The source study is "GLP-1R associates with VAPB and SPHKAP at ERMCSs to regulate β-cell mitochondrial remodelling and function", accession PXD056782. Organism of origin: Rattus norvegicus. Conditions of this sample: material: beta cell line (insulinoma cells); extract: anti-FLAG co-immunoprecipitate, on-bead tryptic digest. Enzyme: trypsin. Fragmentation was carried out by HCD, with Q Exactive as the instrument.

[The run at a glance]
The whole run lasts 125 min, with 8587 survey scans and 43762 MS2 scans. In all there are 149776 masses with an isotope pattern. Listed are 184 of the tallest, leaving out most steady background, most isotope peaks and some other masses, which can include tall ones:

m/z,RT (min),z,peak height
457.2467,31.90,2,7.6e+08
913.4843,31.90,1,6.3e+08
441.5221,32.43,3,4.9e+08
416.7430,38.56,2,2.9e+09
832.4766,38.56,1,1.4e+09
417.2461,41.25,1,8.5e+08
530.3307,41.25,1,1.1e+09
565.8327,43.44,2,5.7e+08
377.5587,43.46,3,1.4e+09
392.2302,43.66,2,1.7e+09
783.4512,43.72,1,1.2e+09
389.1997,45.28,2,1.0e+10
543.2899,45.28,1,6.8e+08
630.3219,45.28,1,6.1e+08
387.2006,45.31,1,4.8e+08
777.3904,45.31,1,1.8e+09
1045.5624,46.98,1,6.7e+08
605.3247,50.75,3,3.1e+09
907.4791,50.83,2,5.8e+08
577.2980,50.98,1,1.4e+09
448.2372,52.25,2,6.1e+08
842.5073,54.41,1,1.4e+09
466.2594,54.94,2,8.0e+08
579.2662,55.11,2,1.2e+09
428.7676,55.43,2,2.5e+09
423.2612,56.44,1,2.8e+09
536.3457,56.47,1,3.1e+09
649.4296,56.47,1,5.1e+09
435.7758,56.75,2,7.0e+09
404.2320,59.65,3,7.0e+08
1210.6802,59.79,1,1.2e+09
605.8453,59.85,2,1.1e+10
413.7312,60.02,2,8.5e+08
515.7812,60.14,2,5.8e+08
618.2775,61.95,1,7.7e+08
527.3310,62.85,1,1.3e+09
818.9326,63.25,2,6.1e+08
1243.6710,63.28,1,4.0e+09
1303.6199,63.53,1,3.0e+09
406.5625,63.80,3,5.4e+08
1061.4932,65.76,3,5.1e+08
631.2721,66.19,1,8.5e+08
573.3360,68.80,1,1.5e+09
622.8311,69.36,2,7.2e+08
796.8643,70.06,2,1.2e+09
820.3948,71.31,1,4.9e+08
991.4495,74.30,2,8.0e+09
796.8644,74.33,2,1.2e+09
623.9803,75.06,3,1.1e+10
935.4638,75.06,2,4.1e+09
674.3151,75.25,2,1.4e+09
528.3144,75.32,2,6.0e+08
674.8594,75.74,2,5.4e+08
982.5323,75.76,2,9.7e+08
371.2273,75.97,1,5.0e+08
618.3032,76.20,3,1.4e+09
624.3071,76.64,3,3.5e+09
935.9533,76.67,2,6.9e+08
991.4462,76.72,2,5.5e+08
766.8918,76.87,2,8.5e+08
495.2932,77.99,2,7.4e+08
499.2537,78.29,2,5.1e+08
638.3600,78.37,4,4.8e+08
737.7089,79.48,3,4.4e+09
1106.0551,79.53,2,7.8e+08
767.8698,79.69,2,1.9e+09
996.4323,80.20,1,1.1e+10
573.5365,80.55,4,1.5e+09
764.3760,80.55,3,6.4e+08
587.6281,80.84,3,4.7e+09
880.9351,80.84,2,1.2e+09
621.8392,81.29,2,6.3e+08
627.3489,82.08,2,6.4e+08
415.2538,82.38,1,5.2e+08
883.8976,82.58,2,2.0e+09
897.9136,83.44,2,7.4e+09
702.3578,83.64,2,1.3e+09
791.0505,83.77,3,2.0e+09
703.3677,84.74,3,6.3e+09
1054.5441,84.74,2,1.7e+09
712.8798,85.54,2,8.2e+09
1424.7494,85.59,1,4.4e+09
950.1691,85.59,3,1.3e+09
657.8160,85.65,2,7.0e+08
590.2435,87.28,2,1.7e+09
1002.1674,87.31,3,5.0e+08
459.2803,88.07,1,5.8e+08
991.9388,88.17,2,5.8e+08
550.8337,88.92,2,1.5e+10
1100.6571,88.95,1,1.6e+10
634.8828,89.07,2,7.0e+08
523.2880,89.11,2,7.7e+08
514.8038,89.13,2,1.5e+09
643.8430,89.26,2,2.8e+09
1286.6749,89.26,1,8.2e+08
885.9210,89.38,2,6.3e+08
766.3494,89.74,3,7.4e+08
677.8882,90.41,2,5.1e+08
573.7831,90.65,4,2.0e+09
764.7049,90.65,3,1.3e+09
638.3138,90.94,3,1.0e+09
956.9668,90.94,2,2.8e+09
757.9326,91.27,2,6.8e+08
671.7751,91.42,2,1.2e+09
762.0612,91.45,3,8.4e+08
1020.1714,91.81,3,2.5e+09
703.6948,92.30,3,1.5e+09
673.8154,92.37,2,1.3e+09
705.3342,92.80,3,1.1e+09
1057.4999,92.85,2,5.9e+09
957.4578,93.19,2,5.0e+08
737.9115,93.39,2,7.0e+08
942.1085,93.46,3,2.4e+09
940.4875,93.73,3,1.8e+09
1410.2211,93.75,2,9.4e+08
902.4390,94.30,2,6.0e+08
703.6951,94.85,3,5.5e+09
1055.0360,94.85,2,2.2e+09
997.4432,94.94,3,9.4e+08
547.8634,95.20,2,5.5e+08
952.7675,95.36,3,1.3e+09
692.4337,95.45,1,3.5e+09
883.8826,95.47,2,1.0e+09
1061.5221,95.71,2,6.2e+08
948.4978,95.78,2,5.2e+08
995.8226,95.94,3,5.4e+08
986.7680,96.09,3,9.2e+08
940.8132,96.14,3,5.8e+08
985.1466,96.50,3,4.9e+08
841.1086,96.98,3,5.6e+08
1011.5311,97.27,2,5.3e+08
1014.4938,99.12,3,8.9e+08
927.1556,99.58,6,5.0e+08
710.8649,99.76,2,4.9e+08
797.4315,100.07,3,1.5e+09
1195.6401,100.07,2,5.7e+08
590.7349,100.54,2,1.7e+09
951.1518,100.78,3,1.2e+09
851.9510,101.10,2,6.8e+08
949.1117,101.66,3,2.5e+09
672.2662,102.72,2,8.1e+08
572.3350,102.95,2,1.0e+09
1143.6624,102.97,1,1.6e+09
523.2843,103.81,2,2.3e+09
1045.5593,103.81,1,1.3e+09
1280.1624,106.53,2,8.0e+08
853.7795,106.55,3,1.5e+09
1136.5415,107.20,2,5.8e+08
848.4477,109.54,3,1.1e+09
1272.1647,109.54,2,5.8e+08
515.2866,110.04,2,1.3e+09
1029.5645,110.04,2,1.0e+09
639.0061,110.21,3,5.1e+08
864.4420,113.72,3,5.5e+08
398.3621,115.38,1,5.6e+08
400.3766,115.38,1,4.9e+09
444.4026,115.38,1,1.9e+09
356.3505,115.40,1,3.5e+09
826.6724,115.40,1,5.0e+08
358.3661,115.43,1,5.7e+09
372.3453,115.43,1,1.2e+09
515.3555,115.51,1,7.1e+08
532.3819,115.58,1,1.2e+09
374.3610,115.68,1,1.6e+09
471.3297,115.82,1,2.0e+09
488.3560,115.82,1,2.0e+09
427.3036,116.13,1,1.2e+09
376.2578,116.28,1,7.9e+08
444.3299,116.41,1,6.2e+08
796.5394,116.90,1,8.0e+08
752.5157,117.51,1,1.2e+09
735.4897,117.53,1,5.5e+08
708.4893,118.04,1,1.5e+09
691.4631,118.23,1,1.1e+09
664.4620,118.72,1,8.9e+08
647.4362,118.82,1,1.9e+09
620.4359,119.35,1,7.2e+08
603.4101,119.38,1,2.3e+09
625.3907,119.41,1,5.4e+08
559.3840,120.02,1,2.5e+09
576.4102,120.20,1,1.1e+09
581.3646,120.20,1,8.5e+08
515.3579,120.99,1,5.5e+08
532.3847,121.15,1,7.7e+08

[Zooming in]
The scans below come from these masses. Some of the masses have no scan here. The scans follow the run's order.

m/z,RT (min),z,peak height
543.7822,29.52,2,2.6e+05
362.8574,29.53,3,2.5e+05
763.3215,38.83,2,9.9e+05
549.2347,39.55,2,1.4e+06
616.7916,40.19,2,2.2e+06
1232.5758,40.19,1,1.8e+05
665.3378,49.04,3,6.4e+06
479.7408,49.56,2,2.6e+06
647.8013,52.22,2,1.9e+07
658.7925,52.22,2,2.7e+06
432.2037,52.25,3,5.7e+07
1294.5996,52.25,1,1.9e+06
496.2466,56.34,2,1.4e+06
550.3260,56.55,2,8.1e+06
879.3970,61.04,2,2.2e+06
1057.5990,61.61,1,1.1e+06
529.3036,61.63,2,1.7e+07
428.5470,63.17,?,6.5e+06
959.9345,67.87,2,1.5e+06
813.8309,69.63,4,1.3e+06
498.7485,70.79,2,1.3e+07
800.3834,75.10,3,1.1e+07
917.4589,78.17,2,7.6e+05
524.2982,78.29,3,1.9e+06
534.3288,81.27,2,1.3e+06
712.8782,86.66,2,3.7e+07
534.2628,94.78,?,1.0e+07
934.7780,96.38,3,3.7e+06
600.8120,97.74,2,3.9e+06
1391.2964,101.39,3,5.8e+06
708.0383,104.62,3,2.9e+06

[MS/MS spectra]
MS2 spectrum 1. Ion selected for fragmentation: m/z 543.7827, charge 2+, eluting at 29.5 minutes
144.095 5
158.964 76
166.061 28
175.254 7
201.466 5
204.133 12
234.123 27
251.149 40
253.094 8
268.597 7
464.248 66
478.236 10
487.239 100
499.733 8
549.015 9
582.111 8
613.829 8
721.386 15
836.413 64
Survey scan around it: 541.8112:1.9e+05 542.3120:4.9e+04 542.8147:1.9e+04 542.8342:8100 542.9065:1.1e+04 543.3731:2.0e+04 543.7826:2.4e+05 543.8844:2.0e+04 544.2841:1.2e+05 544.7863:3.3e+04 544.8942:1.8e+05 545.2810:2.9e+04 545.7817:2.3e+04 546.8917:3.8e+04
Peptide: IHDKEPYGK
Assignment confidence: secure
Assignments: y8^2+ 487.239, y4 464.248, y7 836.413, b2 251.149, y6 721.386, y2 204.133, y8-H2O^2+ 478.236, internal HD 253.094

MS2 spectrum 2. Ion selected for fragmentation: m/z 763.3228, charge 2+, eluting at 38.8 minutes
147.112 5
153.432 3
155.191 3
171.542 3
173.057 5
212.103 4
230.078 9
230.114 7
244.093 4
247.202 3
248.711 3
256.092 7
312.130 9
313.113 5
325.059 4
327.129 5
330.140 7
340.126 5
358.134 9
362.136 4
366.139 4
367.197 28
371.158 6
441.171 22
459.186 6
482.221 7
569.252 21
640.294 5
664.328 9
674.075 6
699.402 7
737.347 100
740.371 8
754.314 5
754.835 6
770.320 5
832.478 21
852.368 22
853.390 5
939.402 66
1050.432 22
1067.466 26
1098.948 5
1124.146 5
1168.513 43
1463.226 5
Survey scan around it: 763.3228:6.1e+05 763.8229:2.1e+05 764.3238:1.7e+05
Peptide: GGDGATQSDPASDGYK
Assignment confidence: secure
Assignments: y7 737.347, y9 939.402, y11 1168.513, y3 367.197, y10 1067.466, y8 852.368, b6-H2O 441.171, y10-NH3 1050.432, y5 569.252, b5 358.134, b3 230.078, y4 482.221, a5 330.140, internal TQ 230.114, internal SDPA 371.158, b6 459.186, internal GD 173.057, y6 640.294, precursor-H2O^2+ 754.314, y1 147.112, b5-H2O 340.126, internal TQ-H2O 212.103, internal DGA 244.093

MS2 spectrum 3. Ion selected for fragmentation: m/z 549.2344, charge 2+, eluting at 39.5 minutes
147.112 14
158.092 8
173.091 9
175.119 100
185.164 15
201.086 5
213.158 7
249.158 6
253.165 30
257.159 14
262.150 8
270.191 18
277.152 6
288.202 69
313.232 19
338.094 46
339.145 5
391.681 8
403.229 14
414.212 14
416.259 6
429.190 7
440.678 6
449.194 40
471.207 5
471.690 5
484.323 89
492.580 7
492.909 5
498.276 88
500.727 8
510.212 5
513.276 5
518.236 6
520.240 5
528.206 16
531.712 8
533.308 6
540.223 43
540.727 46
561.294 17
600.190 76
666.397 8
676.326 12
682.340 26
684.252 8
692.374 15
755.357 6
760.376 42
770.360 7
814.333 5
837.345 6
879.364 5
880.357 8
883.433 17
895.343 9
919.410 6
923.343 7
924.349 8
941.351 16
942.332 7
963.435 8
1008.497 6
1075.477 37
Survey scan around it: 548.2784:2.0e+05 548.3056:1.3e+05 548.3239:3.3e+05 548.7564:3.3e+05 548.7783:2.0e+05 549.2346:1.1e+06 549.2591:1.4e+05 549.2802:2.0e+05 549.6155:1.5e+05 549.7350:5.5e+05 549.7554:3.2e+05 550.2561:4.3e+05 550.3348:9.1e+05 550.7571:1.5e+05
Peptide: none found

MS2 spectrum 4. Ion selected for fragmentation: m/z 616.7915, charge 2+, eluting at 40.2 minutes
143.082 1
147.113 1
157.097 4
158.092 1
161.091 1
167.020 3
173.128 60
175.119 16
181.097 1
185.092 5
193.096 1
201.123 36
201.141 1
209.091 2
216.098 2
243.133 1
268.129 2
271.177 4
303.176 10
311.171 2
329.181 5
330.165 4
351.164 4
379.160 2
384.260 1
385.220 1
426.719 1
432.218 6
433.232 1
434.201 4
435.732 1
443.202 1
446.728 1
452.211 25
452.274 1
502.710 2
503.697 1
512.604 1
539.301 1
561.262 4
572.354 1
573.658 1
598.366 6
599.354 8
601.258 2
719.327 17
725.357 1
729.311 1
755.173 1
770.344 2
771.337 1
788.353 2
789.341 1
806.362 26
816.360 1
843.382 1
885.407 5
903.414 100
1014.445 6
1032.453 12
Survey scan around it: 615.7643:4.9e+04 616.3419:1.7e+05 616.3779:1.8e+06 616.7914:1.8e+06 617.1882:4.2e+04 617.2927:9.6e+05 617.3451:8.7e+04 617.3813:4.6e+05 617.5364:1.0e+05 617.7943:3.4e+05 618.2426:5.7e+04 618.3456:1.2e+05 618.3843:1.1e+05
Peptide: SLEPSTGEEQR
Assignment confidence: secure
Assignments: y8 903.414, a2 173.128, b2 201.123, y7 806.362, y8^2+ 452.211, y6 719.327, y1 175.119, y9 1032.453, y2 303.176, y3 432.218, y9-H2O 1014.445, internal PS 185.092, y8-H2O 885.407, b3 330.165, internal PS-CO 157.097, y6-H2O^2+ 351.164, y4 561.262, y7-H2O 788.353, y5-NH3 601.258, y1-NH3 158.092, y7-NH3 789.341, y8-H2O^2+ 443.202, internal LE 243.133

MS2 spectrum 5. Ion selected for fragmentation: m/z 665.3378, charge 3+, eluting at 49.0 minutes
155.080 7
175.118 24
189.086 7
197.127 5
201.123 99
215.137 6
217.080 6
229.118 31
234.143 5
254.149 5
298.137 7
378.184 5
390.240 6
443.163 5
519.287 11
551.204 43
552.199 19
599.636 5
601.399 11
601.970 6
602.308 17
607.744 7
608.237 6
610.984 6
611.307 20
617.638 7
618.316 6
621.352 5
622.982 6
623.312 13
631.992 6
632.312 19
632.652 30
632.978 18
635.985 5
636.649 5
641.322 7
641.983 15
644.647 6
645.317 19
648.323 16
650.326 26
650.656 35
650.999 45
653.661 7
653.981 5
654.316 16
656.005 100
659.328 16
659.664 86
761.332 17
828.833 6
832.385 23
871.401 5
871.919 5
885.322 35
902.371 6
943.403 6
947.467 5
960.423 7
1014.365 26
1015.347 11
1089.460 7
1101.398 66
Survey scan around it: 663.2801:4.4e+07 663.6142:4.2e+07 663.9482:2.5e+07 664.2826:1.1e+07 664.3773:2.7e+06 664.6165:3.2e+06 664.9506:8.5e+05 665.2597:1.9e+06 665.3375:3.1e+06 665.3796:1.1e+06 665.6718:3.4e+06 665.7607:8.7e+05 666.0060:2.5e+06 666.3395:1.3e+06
Peptide: not identified

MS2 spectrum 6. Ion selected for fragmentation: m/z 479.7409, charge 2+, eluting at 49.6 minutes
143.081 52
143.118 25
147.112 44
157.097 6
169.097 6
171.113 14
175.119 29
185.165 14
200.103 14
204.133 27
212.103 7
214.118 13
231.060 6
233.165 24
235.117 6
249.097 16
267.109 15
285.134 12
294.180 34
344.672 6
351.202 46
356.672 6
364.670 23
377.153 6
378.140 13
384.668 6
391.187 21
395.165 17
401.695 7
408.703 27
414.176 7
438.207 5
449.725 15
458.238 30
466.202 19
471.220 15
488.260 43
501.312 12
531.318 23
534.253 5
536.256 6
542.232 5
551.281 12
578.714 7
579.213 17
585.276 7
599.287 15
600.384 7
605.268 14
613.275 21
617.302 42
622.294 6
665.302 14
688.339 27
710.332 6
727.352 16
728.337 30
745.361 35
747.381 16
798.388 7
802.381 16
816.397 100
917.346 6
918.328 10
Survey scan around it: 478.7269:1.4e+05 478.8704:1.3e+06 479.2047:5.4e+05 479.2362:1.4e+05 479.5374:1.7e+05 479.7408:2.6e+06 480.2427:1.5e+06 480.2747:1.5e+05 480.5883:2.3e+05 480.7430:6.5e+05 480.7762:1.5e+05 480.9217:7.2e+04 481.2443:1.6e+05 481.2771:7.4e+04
Peptide: no peptide assigned

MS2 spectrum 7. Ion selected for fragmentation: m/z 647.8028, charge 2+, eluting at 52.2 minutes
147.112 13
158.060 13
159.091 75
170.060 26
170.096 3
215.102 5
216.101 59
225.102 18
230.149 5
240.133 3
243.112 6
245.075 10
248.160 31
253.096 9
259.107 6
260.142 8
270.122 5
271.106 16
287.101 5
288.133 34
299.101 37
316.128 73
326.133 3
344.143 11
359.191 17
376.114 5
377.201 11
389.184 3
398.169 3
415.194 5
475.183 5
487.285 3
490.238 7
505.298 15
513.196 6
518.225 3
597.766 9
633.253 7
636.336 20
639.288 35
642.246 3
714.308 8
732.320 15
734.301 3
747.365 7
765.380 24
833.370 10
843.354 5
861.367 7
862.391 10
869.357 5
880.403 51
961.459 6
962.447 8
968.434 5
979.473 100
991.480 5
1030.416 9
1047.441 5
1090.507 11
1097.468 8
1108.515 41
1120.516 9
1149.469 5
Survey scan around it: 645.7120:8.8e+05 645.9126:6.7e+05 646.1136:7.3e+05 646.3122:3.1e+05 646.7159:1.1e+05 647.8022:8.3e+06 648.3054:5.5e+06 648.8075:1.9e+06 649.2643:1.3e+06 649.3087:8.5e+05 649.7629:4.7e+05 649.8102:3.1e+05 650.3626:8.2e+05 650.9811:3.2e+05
Peptide: WEVDEMKETK
Assignment confidence: secure
Assignments: y8 979.473, immonium W 159.091, b2 316.128, y7 880.403, y9 1108.515, precursor-NH3^2+ 639.288, a2 288.133, y2 248.160, y6 765.380, y5 636.336, y3-H2O 359.191, y4 505.298, y1 147.112, internal EVD 344.143, y3 377.201, y9-H2O 1090.507, internal DE 245.075, y7-H2O 862.391, b8-NH3 1030.416, internal MK 260.142, y8-NH3 962.447, y6-H2O 747.365, y8^2+ 490.238, y8-H2O 961.459, y2-H2O 230.149, b3 415.194, internal DEM 376.114, internal VD 215.102, b8 1047.441, internal VDEM 475.183, internal EMKE 518.225, y4-H2O 487.285, internal EVD-H2O 326.133, internal EMK 389.184

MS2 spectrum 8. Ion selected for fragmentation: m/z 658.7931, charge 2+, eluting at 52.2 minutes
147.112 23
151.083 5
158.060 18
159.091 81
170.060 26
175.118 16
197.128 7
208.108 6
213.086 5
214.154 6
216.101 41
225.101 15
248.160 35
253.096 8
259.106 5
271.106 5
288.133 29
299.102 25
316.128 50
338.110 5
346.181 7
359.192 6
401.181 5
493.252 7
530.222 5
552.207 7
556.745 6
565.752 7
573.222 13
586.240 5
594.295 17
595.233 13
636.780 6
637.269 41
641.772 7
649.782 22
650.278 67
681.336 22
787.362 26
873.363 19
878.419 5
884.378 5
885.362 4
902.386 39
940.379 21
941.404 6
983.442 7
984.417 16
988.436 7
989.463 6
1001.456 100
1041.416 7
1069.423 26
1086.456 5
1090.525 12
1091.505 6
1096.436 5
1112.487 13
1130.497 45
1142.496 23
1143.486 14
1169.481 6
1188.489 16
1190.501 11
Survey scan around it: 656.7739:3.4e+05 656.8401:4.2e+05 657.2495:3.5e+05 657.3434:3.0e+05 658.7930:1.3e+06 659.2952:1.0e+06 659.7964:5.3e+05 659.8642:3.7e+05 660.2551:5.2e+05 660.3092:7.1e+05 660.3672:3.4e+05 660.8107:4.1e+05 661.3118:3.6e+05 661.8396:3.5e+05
Against scan 7, the neutral mass is about 21.98 Da heavier. Recurring here: that scan's b2, y1 and y2. Shifted by that mass: scan 7's b8 to 1069.423, y6 to 787.362, y7 to 902.386, y8 to 1001.456, y9 to 1130.497.
Peptide: WEVDEMKETK + a sodium ion in place of a proton (+21.982 Da) (site open)
Assignment confidence: probable
Assignments: y8 1001.456, immonium W 159.091, precursor-NH3^2+ 650.278, b2 316.128, y9 1130.497, y7 902.386, y2 248.160, a2 288.133, y6 787.362, b8 1069.423, y1 147.112, precursor-H2O^2+ 649.782, b7 940.379, y9-H2O 1112.487, y8-H2O 983.442, y9^2+ 565.752, y3-H2O 359.192, y9-H2O^2+ 556.745, y7-H2O 884.378, b4 530.222, y7-NH3 885.362

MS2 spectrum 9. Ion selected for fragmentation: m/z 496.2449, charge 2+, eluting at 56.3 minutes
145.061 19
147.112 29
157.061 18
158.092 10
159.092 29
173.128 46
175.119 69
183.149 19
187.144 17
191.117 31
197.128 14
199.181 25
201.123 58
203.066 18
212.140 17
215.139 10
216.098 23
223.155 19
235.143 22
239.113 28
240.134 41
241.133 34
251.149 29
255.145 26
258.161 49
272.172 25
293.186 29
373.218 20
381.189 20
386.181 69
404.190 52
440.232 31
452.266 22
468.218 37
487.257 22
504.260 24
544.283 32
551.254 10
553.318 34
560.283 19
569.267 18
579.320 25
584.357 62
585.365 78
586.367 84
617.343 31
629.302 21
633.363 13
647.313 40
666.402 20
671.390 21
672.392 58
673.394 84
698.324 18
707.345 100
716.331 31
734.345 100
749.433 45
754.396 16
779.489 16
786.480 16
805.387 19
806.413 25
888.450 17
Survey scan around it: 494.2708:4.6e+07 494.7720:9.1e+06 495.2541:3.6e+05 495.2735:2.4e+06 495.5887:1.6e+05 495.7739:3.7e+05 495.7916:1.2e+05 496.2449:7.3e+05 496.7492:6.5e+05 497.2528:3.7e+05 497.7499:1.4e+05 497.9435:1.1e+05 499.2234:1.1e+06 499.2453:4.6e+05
Peptide: unidentified

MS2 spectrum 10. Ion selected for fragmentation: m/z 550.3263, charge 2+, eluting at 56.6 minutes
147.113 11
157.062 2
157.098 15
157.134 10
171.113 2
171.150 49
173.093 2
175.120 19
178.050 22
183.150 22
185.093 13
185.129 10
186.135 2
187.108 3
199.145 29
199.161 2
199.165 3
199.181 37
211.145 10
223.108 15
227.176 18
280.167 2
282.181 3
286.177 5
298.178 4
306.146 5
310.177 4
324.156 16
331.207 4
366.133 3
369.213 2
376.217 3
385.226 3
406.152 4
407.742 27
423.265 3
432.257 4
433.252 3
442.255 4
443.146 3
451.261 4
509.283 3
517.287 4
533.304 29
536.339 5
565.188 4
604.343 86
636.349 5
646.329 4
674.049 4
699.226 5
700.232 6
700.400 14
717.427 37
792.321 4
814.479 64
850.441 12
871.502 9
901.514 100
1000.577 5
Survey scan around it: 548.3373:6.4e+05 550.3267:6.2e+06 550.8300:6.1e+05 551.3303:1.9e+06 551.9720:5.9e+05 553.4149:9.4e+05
Peptide: VVSPIATTGVR
Assignment confidence: secure
Assignments: y9 901.514, y6 604.343, y8 814.479, a2 171.150, y7 717.427, b2 199.145, y5 533.304, y8^2+ 407.742, internal PI-CO 183.150, y1 175.120, internal GV 157.098, y7-NH3 700.400, internal SP 185.093, internal IA-CO 157.134, internal PI 211.145, internal IA 185.129, y10 1000.577, b3 286.177, y9^2+ 451.261, y4 432.257, y9-H2O^2+ 442.255, y3 331.207, internal SPI 298.178, internal VS 187.108, internal PIA 282.181, internal SPIA 369.213, internal SPI-H2O 280.167, internal AT 173.093

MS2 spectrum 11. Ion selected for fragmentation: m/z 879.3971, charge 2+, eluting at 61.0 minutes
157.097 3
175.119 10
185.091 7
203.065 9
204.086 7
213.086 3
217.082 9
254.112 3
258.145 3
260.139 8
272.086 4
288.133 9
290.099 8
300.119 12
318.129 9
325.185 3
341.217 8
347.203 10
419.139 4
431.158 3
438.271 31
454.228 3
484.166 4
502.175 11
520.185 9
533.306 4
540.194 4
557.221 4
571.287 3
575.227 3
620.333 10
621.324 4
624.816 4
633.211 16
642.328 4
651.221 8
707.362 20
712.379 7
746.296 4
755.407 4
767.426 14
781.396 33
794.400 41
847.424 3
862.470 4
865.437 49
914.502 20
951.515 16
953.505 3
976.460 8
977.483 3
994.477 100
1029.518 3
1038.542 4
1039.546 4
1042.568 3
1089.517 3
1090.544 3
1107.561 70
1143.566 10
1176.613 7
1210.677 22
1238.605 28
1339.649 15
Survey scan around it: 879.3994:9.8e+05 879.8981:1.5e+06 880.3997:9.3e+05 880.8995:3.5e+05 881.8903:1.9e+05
Peptide: SDSETMIEASSSSVATR
Assignment confidence: secure
Assignments: y10 994.477, y11 1107.561, y9 865.437, y8 794.400, y12 1238.605, y7 707.362, b6-H2O 633.211, y13 1339.649, internal SET-H2O 300.119, b5-H2O 502.175, y3 347.203, y6 620.333, y1 175.119, internal SE 217.082, b5 520.185, internal SET 318.129, b2 203.065, b3 290.099, b6 651.221, y10-H2O 976.460, b7-H2O 746.296, y5 533.306, b4 419.139, b3-H2O 272.086, y11-NH3 1090.544, y9-H2O 847.424, internal SVA 258.145

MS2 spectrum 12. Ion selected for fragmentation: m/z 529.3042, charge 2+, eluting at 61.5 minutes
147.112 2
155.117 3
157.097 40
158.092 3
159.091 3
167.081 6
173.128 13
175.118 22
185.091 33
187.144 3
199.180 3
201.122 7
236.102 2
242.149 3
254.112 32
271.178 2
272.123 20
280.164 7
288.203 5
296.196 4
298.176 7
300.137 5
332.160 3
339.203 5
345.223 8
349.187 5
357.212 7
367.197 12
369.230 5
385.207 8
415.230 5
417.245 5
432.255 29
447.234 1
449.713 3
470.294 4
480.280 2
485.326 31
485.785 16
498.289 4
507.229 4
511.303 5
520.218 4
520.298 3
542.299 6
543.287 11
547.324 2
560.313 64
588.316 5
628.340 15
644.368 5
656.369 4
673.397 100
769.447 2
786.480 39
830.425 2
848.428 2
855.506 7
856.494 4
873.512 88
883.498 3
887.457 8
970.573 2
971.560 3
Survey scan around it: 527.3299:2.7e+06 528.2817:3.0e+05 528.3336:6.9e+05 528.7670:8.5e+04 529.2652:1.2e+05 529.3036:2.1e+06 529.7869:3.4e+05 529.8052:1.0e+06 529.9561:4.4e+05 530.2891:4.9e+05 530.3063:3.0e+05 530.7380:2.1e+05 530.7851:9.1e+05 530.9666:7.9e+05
Peptide: SPSLLQSGIR
Assignment confidence: secure
Assignments: y6 673.397, y8 873.512, y5 560.313, a2 157.097, y7 786.480, b2 185.091, b3-H2O 254.112, y4 432.255, y1 175.118, b3 272.123, y9^2+ 485.785, internal SL-CO 173.128, b4-H2O 367.197, y5-NH3 543.287, b4 385.207, y3 345.223, internal SL 201.122, internal PSL 298.176, y8-H2O 855.506, a4 357.212, internal PSL-H2O 280.164, y5-H2O 542.299, b2-H2O 167.081, y4-NH3 415.230, y2 288.203, a5 470.294, y6-NH3 656.369, b5 498.289, y8-NH3 856.494, internal LQ 242.149, precursor-H2O^2+ 520.298, y1-NH3 158.092, y9 970.573, y2-NH3 271.178, b5-H2O 480.280, y7-NH3 769.447

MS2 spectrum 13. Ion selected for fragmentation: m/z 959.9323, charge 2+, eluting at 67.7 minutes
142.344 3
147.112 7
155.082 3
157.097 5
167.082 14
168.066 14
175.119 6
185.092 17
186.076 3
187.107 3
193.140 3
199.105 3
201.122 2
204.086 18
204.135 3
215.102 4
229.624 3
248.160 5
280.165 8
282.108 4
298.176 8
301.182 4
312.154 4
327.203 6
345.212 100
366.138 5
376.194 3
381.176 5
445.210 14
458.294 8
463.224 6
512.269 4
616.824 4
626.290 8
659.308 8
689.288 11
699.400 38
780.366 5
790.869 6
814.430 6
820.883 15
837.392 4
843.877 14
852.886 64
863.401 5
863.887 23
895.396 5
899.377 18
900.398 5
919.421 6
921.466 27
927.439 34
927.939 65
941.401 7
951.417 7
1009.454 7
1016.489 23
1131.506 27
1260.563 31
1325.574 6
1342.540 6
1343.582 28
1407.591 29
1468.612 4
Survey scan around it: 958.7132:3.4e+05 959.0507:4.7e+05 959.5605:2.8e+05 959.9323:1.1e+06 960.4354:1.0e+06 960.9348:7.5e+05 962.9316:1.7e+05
Peptide: VDPSLM[+15.9949]EDSDDGPSLPTK
Assignment confidence: secure
Assignments: y3 345.212, y16^2+ 852.886, y7 699.400, y12 1260.563, y13 1407.591, y11 1131.506, y10 1016.489, internal PS 185.092, y16-CH4SO^2+ 820.883, internal PS-H2O 167.082, internal PSLM[+15.9949] 445.210, y16-H2O^2+ 843.877, internal PSL 298.176, y4 458.294, b6 659.308, internal PSL-H2O 280.165, precursor-NH3^2+ 951.417, y1 147.112, y8 814.430, y3-H2O 327.203, y2 248.160, b4-H2O 381.176, internal PS-CO 157.097, b5 512.269, b3 312.154, b2 215.102, a2 187.107, internal PT 199.105, internal GP 155.082, internal SL 201.122
Likely interfering peptide: GGGGYGGSGDGYNGFGNDGGYGGGGPGYSGGSR, charge 3, m/z 958.72; its peaks: y1 175.119, y4 376.194, y5 463.224, y6 626.290, y8 780.366

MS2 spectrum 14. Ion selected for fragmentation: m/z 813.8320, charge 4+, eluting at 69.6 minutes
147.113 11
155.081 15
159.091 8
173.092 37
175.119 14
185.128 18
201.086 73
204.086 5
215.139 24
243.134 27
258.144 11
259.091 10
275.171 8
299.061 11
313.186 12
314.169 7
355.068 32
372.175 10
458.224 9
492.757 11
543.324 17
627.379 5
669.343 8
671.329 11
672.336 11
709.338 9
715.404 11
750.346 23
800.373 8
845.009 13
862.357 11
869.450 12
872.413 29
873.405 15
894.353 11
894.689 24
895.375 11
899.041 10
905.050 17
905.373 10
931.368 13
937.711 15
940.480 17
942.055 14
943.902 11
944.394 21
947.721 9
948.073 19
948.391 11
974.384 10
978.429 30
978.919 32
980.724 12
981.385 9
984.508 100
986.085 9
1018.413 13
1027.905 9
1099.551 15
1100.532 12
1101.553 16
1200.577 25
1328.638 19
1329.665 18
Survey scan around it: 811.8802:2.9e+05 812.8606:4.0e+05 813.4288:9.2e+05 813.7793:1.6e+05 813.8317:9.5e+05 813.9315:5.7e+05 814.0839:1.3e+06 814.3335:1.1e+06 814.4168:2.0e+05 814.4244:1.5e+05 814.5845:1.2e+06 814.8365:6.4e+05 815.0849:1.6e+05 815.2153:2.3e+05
Peptide: AELEEMEETHPS[+79.9663]DEEGEETKAESFYQK
Assignment confidence: favoured
Lower-ranked matches: AELEEMEET[+79.9663]HPSDEEGEETKAESFYQK (outside chance)
The peaks do not settle the modification site.
Assignments, taking the likeliest candidate: b2 201.086, a2 173.092, y17-H3PO4^2+ 978.429, y7 872.413, y22^3+ isotope 894.689, y9 1101.553, y17-H2O^2+ 1018.413, y22^3+ 894.353, y2-NH3 258.144, y5 672.336, y1 147.113, internal ELE 372.175, y2 275.171, b3 314.169

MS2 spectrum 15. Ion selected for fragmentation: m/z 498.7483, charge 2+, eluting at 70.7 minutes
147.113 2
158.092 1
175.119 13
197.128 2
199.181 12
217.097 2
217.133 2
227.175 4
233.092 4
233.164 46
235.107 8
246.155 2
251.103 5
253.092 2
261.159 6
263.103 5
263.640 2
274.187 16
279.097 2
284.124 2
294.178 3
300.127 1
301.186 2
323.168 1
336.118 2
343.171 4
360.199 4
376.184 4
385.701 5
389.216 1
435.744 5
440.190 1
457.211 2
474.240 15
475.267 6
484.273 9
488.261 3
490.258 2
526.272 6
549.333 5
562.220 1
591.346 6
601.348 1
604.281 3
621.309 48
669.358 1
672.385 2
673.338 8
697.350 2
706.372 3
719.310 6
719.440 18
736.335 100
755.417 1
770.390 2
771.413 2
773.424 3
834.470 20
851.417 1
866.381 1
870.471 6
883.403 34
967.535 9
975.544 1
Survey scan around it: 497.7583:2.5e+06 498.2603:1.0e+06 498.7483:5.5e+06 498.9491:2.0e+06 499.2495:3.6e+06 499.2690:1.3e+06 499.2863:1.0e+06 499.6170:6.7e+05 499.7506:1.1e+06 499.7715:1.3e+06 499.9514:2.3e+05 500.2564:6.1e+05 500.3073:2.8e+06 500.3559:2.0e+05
Peptide: LFDFNNAR
Assignment confidence: secure
Assignments: y6 736.335, y5 621.309, a2 233.164, y7 883.403, y4 474.240, y1 175.119, internal FD-CO 235.107, y6-NH3 719.310, b2 261.159, internal FD 263.103, b3 376.184, y3-NH3 343.171, y3 360.199, y5-NH3 604.281, y2 246.155, y4-NH3 457.211, y1-NH3 158.092, internal NNA 300.127, y7-NH3 866.381
Likely interfering peptide: LLDSVPPTAIGHFK, charge 3, m/z 498.95; its peaks: y1 147.113, b2 227.175, y2 294.178, y4 488.261, y5 601.348, y6 672.385, y7 773.424, y9 967.535

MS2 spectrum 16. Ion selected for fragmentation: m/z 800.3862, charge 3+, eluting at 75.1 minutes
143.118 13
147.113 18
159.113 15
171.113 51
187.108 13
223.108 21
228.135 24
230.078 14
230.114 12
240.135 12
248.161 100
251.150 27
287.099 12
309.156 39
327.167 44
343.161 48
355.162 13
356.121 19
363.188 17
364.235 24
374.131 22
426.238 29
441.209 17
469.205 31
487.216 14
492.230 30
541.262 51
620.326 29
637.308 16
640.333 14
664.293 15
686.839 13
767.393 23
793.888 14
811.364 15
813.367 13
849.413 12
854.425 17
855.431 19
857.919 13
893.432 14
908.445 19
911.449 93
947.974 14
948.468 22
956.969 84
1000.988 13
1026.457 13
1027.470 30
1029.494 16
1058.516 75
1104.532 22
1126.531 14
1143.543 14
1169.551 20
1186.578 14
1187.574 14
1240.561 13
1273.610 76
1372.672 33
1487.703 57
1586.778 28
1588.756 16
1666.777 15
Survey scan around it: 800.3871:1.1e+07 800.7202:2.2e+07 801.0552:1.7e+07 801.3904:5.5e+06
Peptide: LGGDGSPTQVDVSQFGSFKEDTK
Assignment confidence: secure
Assignments: y2 248.161, y8 911.449, y17^2+ 956.969, y11 1273.610, y9 1058.516, y13 1487.703, internal PTQVD 541.262, b2 171.113, b4 343.161, internal PTQ 327.167, internal PTQ-H2O 309.156, y12 1372.672, b6-H2O 469.205, y4 492.230, b11 1027.470, internal PTQV 426.238, y5 620.326, y14 1586.778, b3 228.135, y6 767.393, y10-NH3 1169.551, y16^2+ 908.445, y1 147.113, y7 854.425, y3 363.188, y11^2+ 637.308, internal VS-CO 159.113, b12 1126.531, internal GGD 230.078, b6 487.216, y14^2+ 793.888, y10 isotope 1187.574, internal PTQVDV 640.333, y8-H2O 893.432, y10 1186.578, b9 813.367, internal VS 187.108, a2 143.118, y15^2+ 857.919, y12^2+ 686.839, internal GGDG 287.099, y15-NH3^2+ 849.413, internal TQ 230.114

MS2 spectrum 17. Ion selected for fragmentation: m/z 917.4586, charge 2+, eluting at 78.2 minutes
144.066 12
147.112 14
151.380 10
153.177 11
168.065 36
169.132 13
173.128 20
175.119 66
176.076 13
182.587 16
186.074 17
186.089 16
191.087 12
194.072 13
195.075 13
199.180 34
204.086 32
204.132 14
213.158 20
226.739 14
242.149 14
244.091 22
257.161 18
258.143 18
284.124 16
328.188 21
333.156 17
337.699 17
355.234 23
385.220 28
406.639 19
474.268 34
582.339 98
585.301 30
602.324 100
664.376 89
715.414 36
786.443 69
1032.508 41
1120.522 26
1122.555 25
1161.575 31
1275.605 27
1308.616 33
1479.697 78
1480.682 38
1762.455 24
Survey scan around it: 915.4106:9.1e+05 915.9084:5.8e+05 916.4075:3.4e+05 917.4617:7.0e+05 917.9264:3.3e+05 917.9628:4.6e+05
Peptide: LLQGFNEDMAIQAQQK
Assignment confidence: secure
Assignments: y5 602.324, y13 1479.697, y7 786.443, y9 1032.508, y6 715.414, y4 474.268, a2 199.180, y10 1161.575, y5-NH3 585.301, y3-H2O 385.220, y11 1275.605, b3 355.234, y2-NH3 258.143, y2-H2O 257.161, internal QGF 333.156, y1 147.112

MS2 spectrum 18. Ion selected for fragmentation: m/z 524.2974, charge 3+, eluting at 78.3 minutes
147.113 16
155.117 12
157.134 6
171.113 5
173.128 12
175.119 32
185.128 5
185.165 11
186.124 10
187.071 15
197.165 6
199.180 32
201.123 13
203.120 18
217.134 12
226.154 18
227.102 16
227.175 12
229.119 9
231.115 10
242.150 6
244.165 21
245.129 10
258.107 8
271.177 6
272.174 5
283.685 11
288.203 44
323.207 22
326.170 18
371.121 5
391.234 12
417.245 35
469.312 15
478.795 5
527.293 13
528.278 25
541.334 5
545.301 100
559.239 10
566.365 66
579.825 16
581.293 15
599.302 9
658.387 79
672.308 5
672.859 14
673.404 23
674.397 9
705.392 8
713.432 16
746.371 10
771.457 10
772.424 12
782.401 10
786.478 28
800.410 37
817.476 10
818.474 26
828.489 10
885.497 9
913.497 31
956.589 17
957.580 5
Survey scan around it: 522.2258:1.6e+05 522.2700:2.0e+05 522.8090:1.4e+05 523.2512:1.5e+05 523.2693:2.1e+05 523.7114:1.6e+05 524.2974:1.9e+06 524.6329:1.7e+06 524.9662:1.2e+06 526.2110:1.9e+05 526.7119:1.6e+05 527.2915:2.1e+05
Peptide: KILADSDGLLQELR
Assignment confidence: secure
Assignments: y4 545.301, y5 658.387, y2 288.203, b8 800.410, y3 417.245, y1 175.119, b9 913.497, y4-NH3 528.278, y4-H2O 527.293, a8 772.424, y7 828.489, b8-H2O 782.401, a9 885.497, y2-NH3 271.177, b5 541.334

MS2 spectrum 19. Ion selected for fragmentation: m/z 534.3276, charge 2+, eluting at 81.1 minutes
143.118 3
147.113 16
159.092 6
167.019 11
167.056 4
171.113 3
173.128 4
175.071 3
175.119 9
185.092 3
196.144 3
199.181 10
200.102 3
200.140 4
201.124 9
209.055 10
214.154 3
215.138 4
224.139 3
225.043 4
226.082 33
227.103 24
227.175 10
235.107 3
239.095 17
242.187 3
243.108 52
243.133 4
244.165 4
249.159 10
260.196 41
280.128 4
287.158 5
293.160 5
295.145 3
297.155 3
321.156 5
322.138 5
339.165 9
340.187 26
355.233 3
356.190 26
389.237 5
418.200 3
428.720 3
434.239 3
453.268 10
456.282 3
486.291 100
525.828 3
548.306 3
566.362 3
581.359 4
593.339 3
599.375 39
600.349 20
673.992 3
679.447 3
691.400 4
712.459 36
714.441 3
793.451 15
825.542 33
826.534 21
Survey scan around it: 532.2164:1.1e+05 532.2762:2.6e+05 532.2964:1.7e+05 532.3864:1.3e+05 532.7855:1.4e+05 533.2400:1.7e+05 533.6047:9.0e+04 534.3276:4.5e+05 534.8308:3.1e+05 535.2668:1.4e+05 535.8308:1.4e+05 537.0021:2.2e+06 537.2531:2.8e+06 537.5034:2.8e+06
Peptide: NQLLLPELK
Assignment confidence: secure
Assignments: y4 486.291, b2 243.108, y2 260.196, y5 599.375, y6 712.459, b2-NH3 226.082, y7 825.542, internal LPE 340.187, b3 356.190, internal PE 227.103, y1 147.113, internal LL 227.175, internal LL-CO 199.181, internal LLPE 453.268, b3-NH3 339.165, y3 389.237, y5-H2O 581.359, internal EL-CO 215.138, internal EL 243.133, internal QLL 355.233, y2-H2O 242.187

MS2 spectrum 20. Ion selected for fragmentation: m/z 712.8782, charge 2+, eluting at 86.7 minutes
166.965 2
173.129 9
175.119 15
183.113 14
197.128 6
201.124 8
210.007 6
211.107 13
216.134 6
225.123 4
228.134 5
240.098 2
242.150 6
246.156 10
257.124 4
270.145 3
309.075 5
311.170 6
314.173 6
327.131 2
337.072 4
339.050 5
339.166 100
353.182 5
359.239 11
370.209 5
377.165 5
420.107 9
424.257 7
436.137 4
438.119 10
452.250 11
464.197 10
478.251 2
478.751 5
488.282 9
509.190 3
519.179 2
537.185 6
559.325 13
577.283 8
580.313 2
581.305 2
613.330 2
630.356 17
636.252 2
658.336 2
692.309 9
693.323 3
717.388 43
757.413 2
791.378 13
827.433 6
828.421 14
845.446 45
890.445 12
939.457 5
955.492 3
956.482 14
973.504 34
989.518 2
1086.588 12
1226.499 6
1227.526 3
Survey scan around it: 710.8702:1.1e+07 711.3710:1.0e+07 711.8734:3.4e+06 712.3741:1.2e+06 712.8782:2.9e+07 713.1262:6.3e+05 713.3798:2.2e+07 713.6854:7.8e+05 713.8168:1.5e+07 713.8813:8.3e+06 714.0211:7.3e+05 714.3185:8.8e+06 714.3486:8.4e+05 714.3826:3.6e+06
Peptide: unidentified

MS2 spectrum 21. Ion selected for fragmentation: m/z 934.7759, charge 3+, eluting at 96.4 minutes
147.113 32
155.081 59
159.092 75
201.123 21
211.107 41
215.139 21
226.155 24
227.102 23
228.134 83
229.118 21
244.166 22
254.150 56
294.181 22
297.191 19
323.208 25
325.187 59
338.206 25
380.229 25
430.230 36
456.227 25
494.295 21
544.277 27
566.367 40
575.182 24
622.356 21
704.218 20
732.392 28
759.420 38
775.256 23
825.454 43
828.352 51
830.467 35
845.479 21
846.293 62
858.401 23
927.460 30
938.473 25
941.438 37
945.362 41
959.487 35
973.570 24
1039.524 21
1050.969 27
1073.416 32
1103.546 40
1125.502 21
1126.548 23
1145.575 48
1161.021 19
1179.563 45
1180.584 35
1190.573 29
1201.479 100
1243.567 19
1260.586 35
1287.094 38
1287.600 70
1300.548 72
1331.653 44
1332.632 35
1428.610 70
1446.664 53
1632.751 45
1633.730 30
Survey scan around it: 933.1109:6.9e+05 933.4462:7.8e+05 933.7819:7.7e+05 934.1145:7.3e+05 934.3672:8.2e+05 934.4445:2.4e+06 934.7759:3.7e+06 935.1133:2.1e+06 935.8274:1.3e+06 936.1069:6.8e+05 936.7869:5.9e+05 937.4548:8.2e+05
Peptide: VQPGVAMQEDLWDADWEAHQSLFK selected as M+2
Assignment confidence: probable
Assignments: b2 228.134, immonium W 159.092, y22^2+ isotope 1287.600, b3 325.187, internal PGV 254.150, y12 1446.664, y9 1145.575, y13 1632.751, y11 1331.653, b2-NH3 211.107, y22^2+ 1287.094, y6 759.420, y8 959.487, y10 1260.586, y1 147.113, y17-NH3^2+ 1050.969, internal PGVAM 456.227, y22^3+ 858.401, y2 294.181, y4 494.295, y5 622.356, a3 297.191, y10-NH3 1243.567

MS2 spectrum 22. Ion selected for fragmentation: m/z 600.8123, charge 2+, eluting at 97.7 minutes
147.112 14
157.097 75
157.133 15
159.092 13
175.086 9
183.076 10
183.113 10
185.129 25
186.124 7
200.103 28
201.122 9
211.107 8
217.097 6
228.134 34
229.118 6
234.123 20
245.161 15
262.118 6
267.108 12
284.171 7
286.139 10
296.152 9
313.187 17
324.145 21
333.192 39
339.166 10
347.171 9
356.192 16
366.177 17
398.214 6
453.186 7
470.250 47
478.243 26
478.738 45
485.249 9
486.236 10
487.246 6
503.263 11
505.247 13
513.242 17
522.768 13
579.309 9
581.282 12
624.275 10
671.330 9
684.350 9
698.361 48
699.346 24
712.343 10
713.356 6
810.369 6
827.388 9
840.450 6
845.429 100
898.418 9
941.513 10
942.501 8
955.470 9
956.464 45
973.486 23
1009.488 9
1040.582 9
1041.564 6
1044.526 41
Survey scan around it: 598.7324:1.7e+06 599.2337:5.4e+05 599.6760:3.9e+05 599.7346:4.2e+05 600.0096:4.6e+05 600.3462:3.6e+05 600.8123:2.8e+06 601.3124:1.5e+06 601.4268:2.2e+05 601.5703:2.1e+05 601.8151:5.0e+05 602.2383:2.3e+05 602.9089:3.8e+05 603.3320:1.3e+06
Peptide: [+43.0058]-LAQFVEHWK
Assignment confidence: favoured
Assignments: y6 845.429, b1 157.097, y5 698.361, y3 470.250, y7-NH3^2+ 478.738, y7-NH3 956.464, y8 1044.526, y2 333.192, b2 228.134, internal AQ 200.103, y7-H2O^2+ 478.243, y7 973.486, internal HW 324.145, internal VEH 366.177, internal FVEH 513.242, b3 356.192, y1 147.112, y8^2+ 522.768, immonium W 159.092, internal EH 267.108, y4-H2O 581.282, b4 503.263, b4-NH3 486.236, b3-NH3 339.166, y7-H2O 955.470, b4-H2O 485.249, internal VE-CO 201.122, internal AQF 347.171, internal HW-CO 296.152, internal VE-H2O 211.107, internal EHW 453.186, internal VE 229.118, b6-H2O 713.356, y7^2+ 487.246

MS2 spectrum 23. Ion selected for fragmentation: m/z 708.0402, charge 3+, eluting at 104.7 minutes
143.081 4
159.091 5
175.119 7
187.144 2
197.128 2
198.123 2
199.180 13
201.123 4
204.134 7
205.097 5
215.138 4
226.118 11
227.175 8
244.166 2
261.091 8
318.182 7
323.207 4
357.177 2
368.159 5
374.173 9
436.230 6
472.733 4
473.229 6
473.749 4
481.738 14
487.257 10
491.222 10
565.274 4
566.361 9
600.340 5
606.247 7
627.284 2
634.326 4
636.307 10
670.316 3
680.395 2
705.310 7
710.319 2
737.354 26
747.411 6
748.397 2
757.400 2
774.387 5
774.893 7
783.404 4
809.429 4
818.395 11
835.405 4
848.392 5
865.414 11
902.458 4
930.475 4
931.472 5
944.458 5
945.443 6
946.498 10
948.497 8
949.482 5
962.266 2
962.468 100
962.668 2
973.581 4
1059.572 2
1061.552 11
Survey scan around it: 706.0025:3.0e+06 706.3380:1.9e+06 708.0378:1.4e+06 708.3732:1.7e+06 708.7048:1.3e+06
Peptide: IIMELFSNIVPQTAENFR
Assignment confidence: secure
Assignments: y8 962.468, y6 737.354, y8^2+ 481.738, a2 199.180, internal PQ 226.118, y7 865.414, b9 1061.552, b4 487.257, y5 636.307, internal IME 374.173, b2 227.175, b8 948.497, internal ME 261.091, y1 175.119, b6 747.411, y8-NH3^2+ 473.229, y3 436.230, y8-NH3 945.443, b5 600.340, y7-NH3 848.392, y8-H2O 944.458, y4 565.274, y8-H2O^2+ 472.733, y14-H2O^2+ 809.429, b8-H2O 930.475, internal VP 197.128, internal PQ-CO 198.123

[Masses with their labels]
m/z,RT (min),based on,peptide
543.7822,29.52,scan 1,IHDKEPYGK
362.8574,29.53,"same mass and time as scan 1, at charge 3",IHDKEPYGK
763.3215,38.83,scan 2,GGDGATQSDPASDGYK
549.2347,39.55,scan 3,not assigned
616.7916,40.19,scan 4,SLEPSTGEEQR
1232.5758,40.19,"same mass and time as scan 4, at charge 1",SLEPSTGEEQR
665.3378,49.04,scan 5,not assigned
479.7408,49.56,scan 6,not assigned
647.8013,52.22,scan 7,WEVDEMKETK
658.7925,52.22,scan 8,WEVDEMKETK with a sodium ion in place of a proton (+21.982 Da); the site is not settled
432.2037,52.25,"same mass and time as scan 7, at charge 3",WEVDEMKETK
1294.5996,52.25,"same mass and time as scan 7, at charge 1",WEVDEMKETK
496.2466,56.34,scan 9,not assigned
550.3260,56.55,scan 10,VVSPIATTGVR
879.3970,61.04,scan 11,SDSETMIEASSSSVATR
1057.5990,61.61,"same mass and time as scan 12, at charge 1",SPSLLQSGIR
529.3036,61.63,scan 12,SPSLLQSGIR
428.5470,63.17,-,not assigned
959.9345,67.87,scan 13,VDPSLM[+15.9949]EDSDDGPSLPTK
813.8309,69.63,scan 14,AELEEMEETHPS[+79.9663]DEEGEETKAESFYQK (uncertain)
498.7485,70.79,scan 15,LFDFNNAR
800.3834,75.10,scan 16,LGGDGSPTQVDVSQFGSFKEDTK
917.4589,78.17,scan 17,LLQGFNEDMAIQAQQK
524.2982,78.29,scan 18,KILADSDGLLQELR
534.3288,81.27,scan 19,NQLLLPELK
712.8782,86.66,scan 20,not assigned
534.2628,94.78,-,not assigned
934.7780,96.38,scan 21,VQPGVAMQEDLWDADWEAHQSLFK selected as M+2
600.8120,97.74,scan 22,[+43.0058]-LAQFVEHWK (uncertain)
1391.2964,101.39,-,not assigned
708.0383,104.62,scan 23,IIMELFSNIVPQTAENFR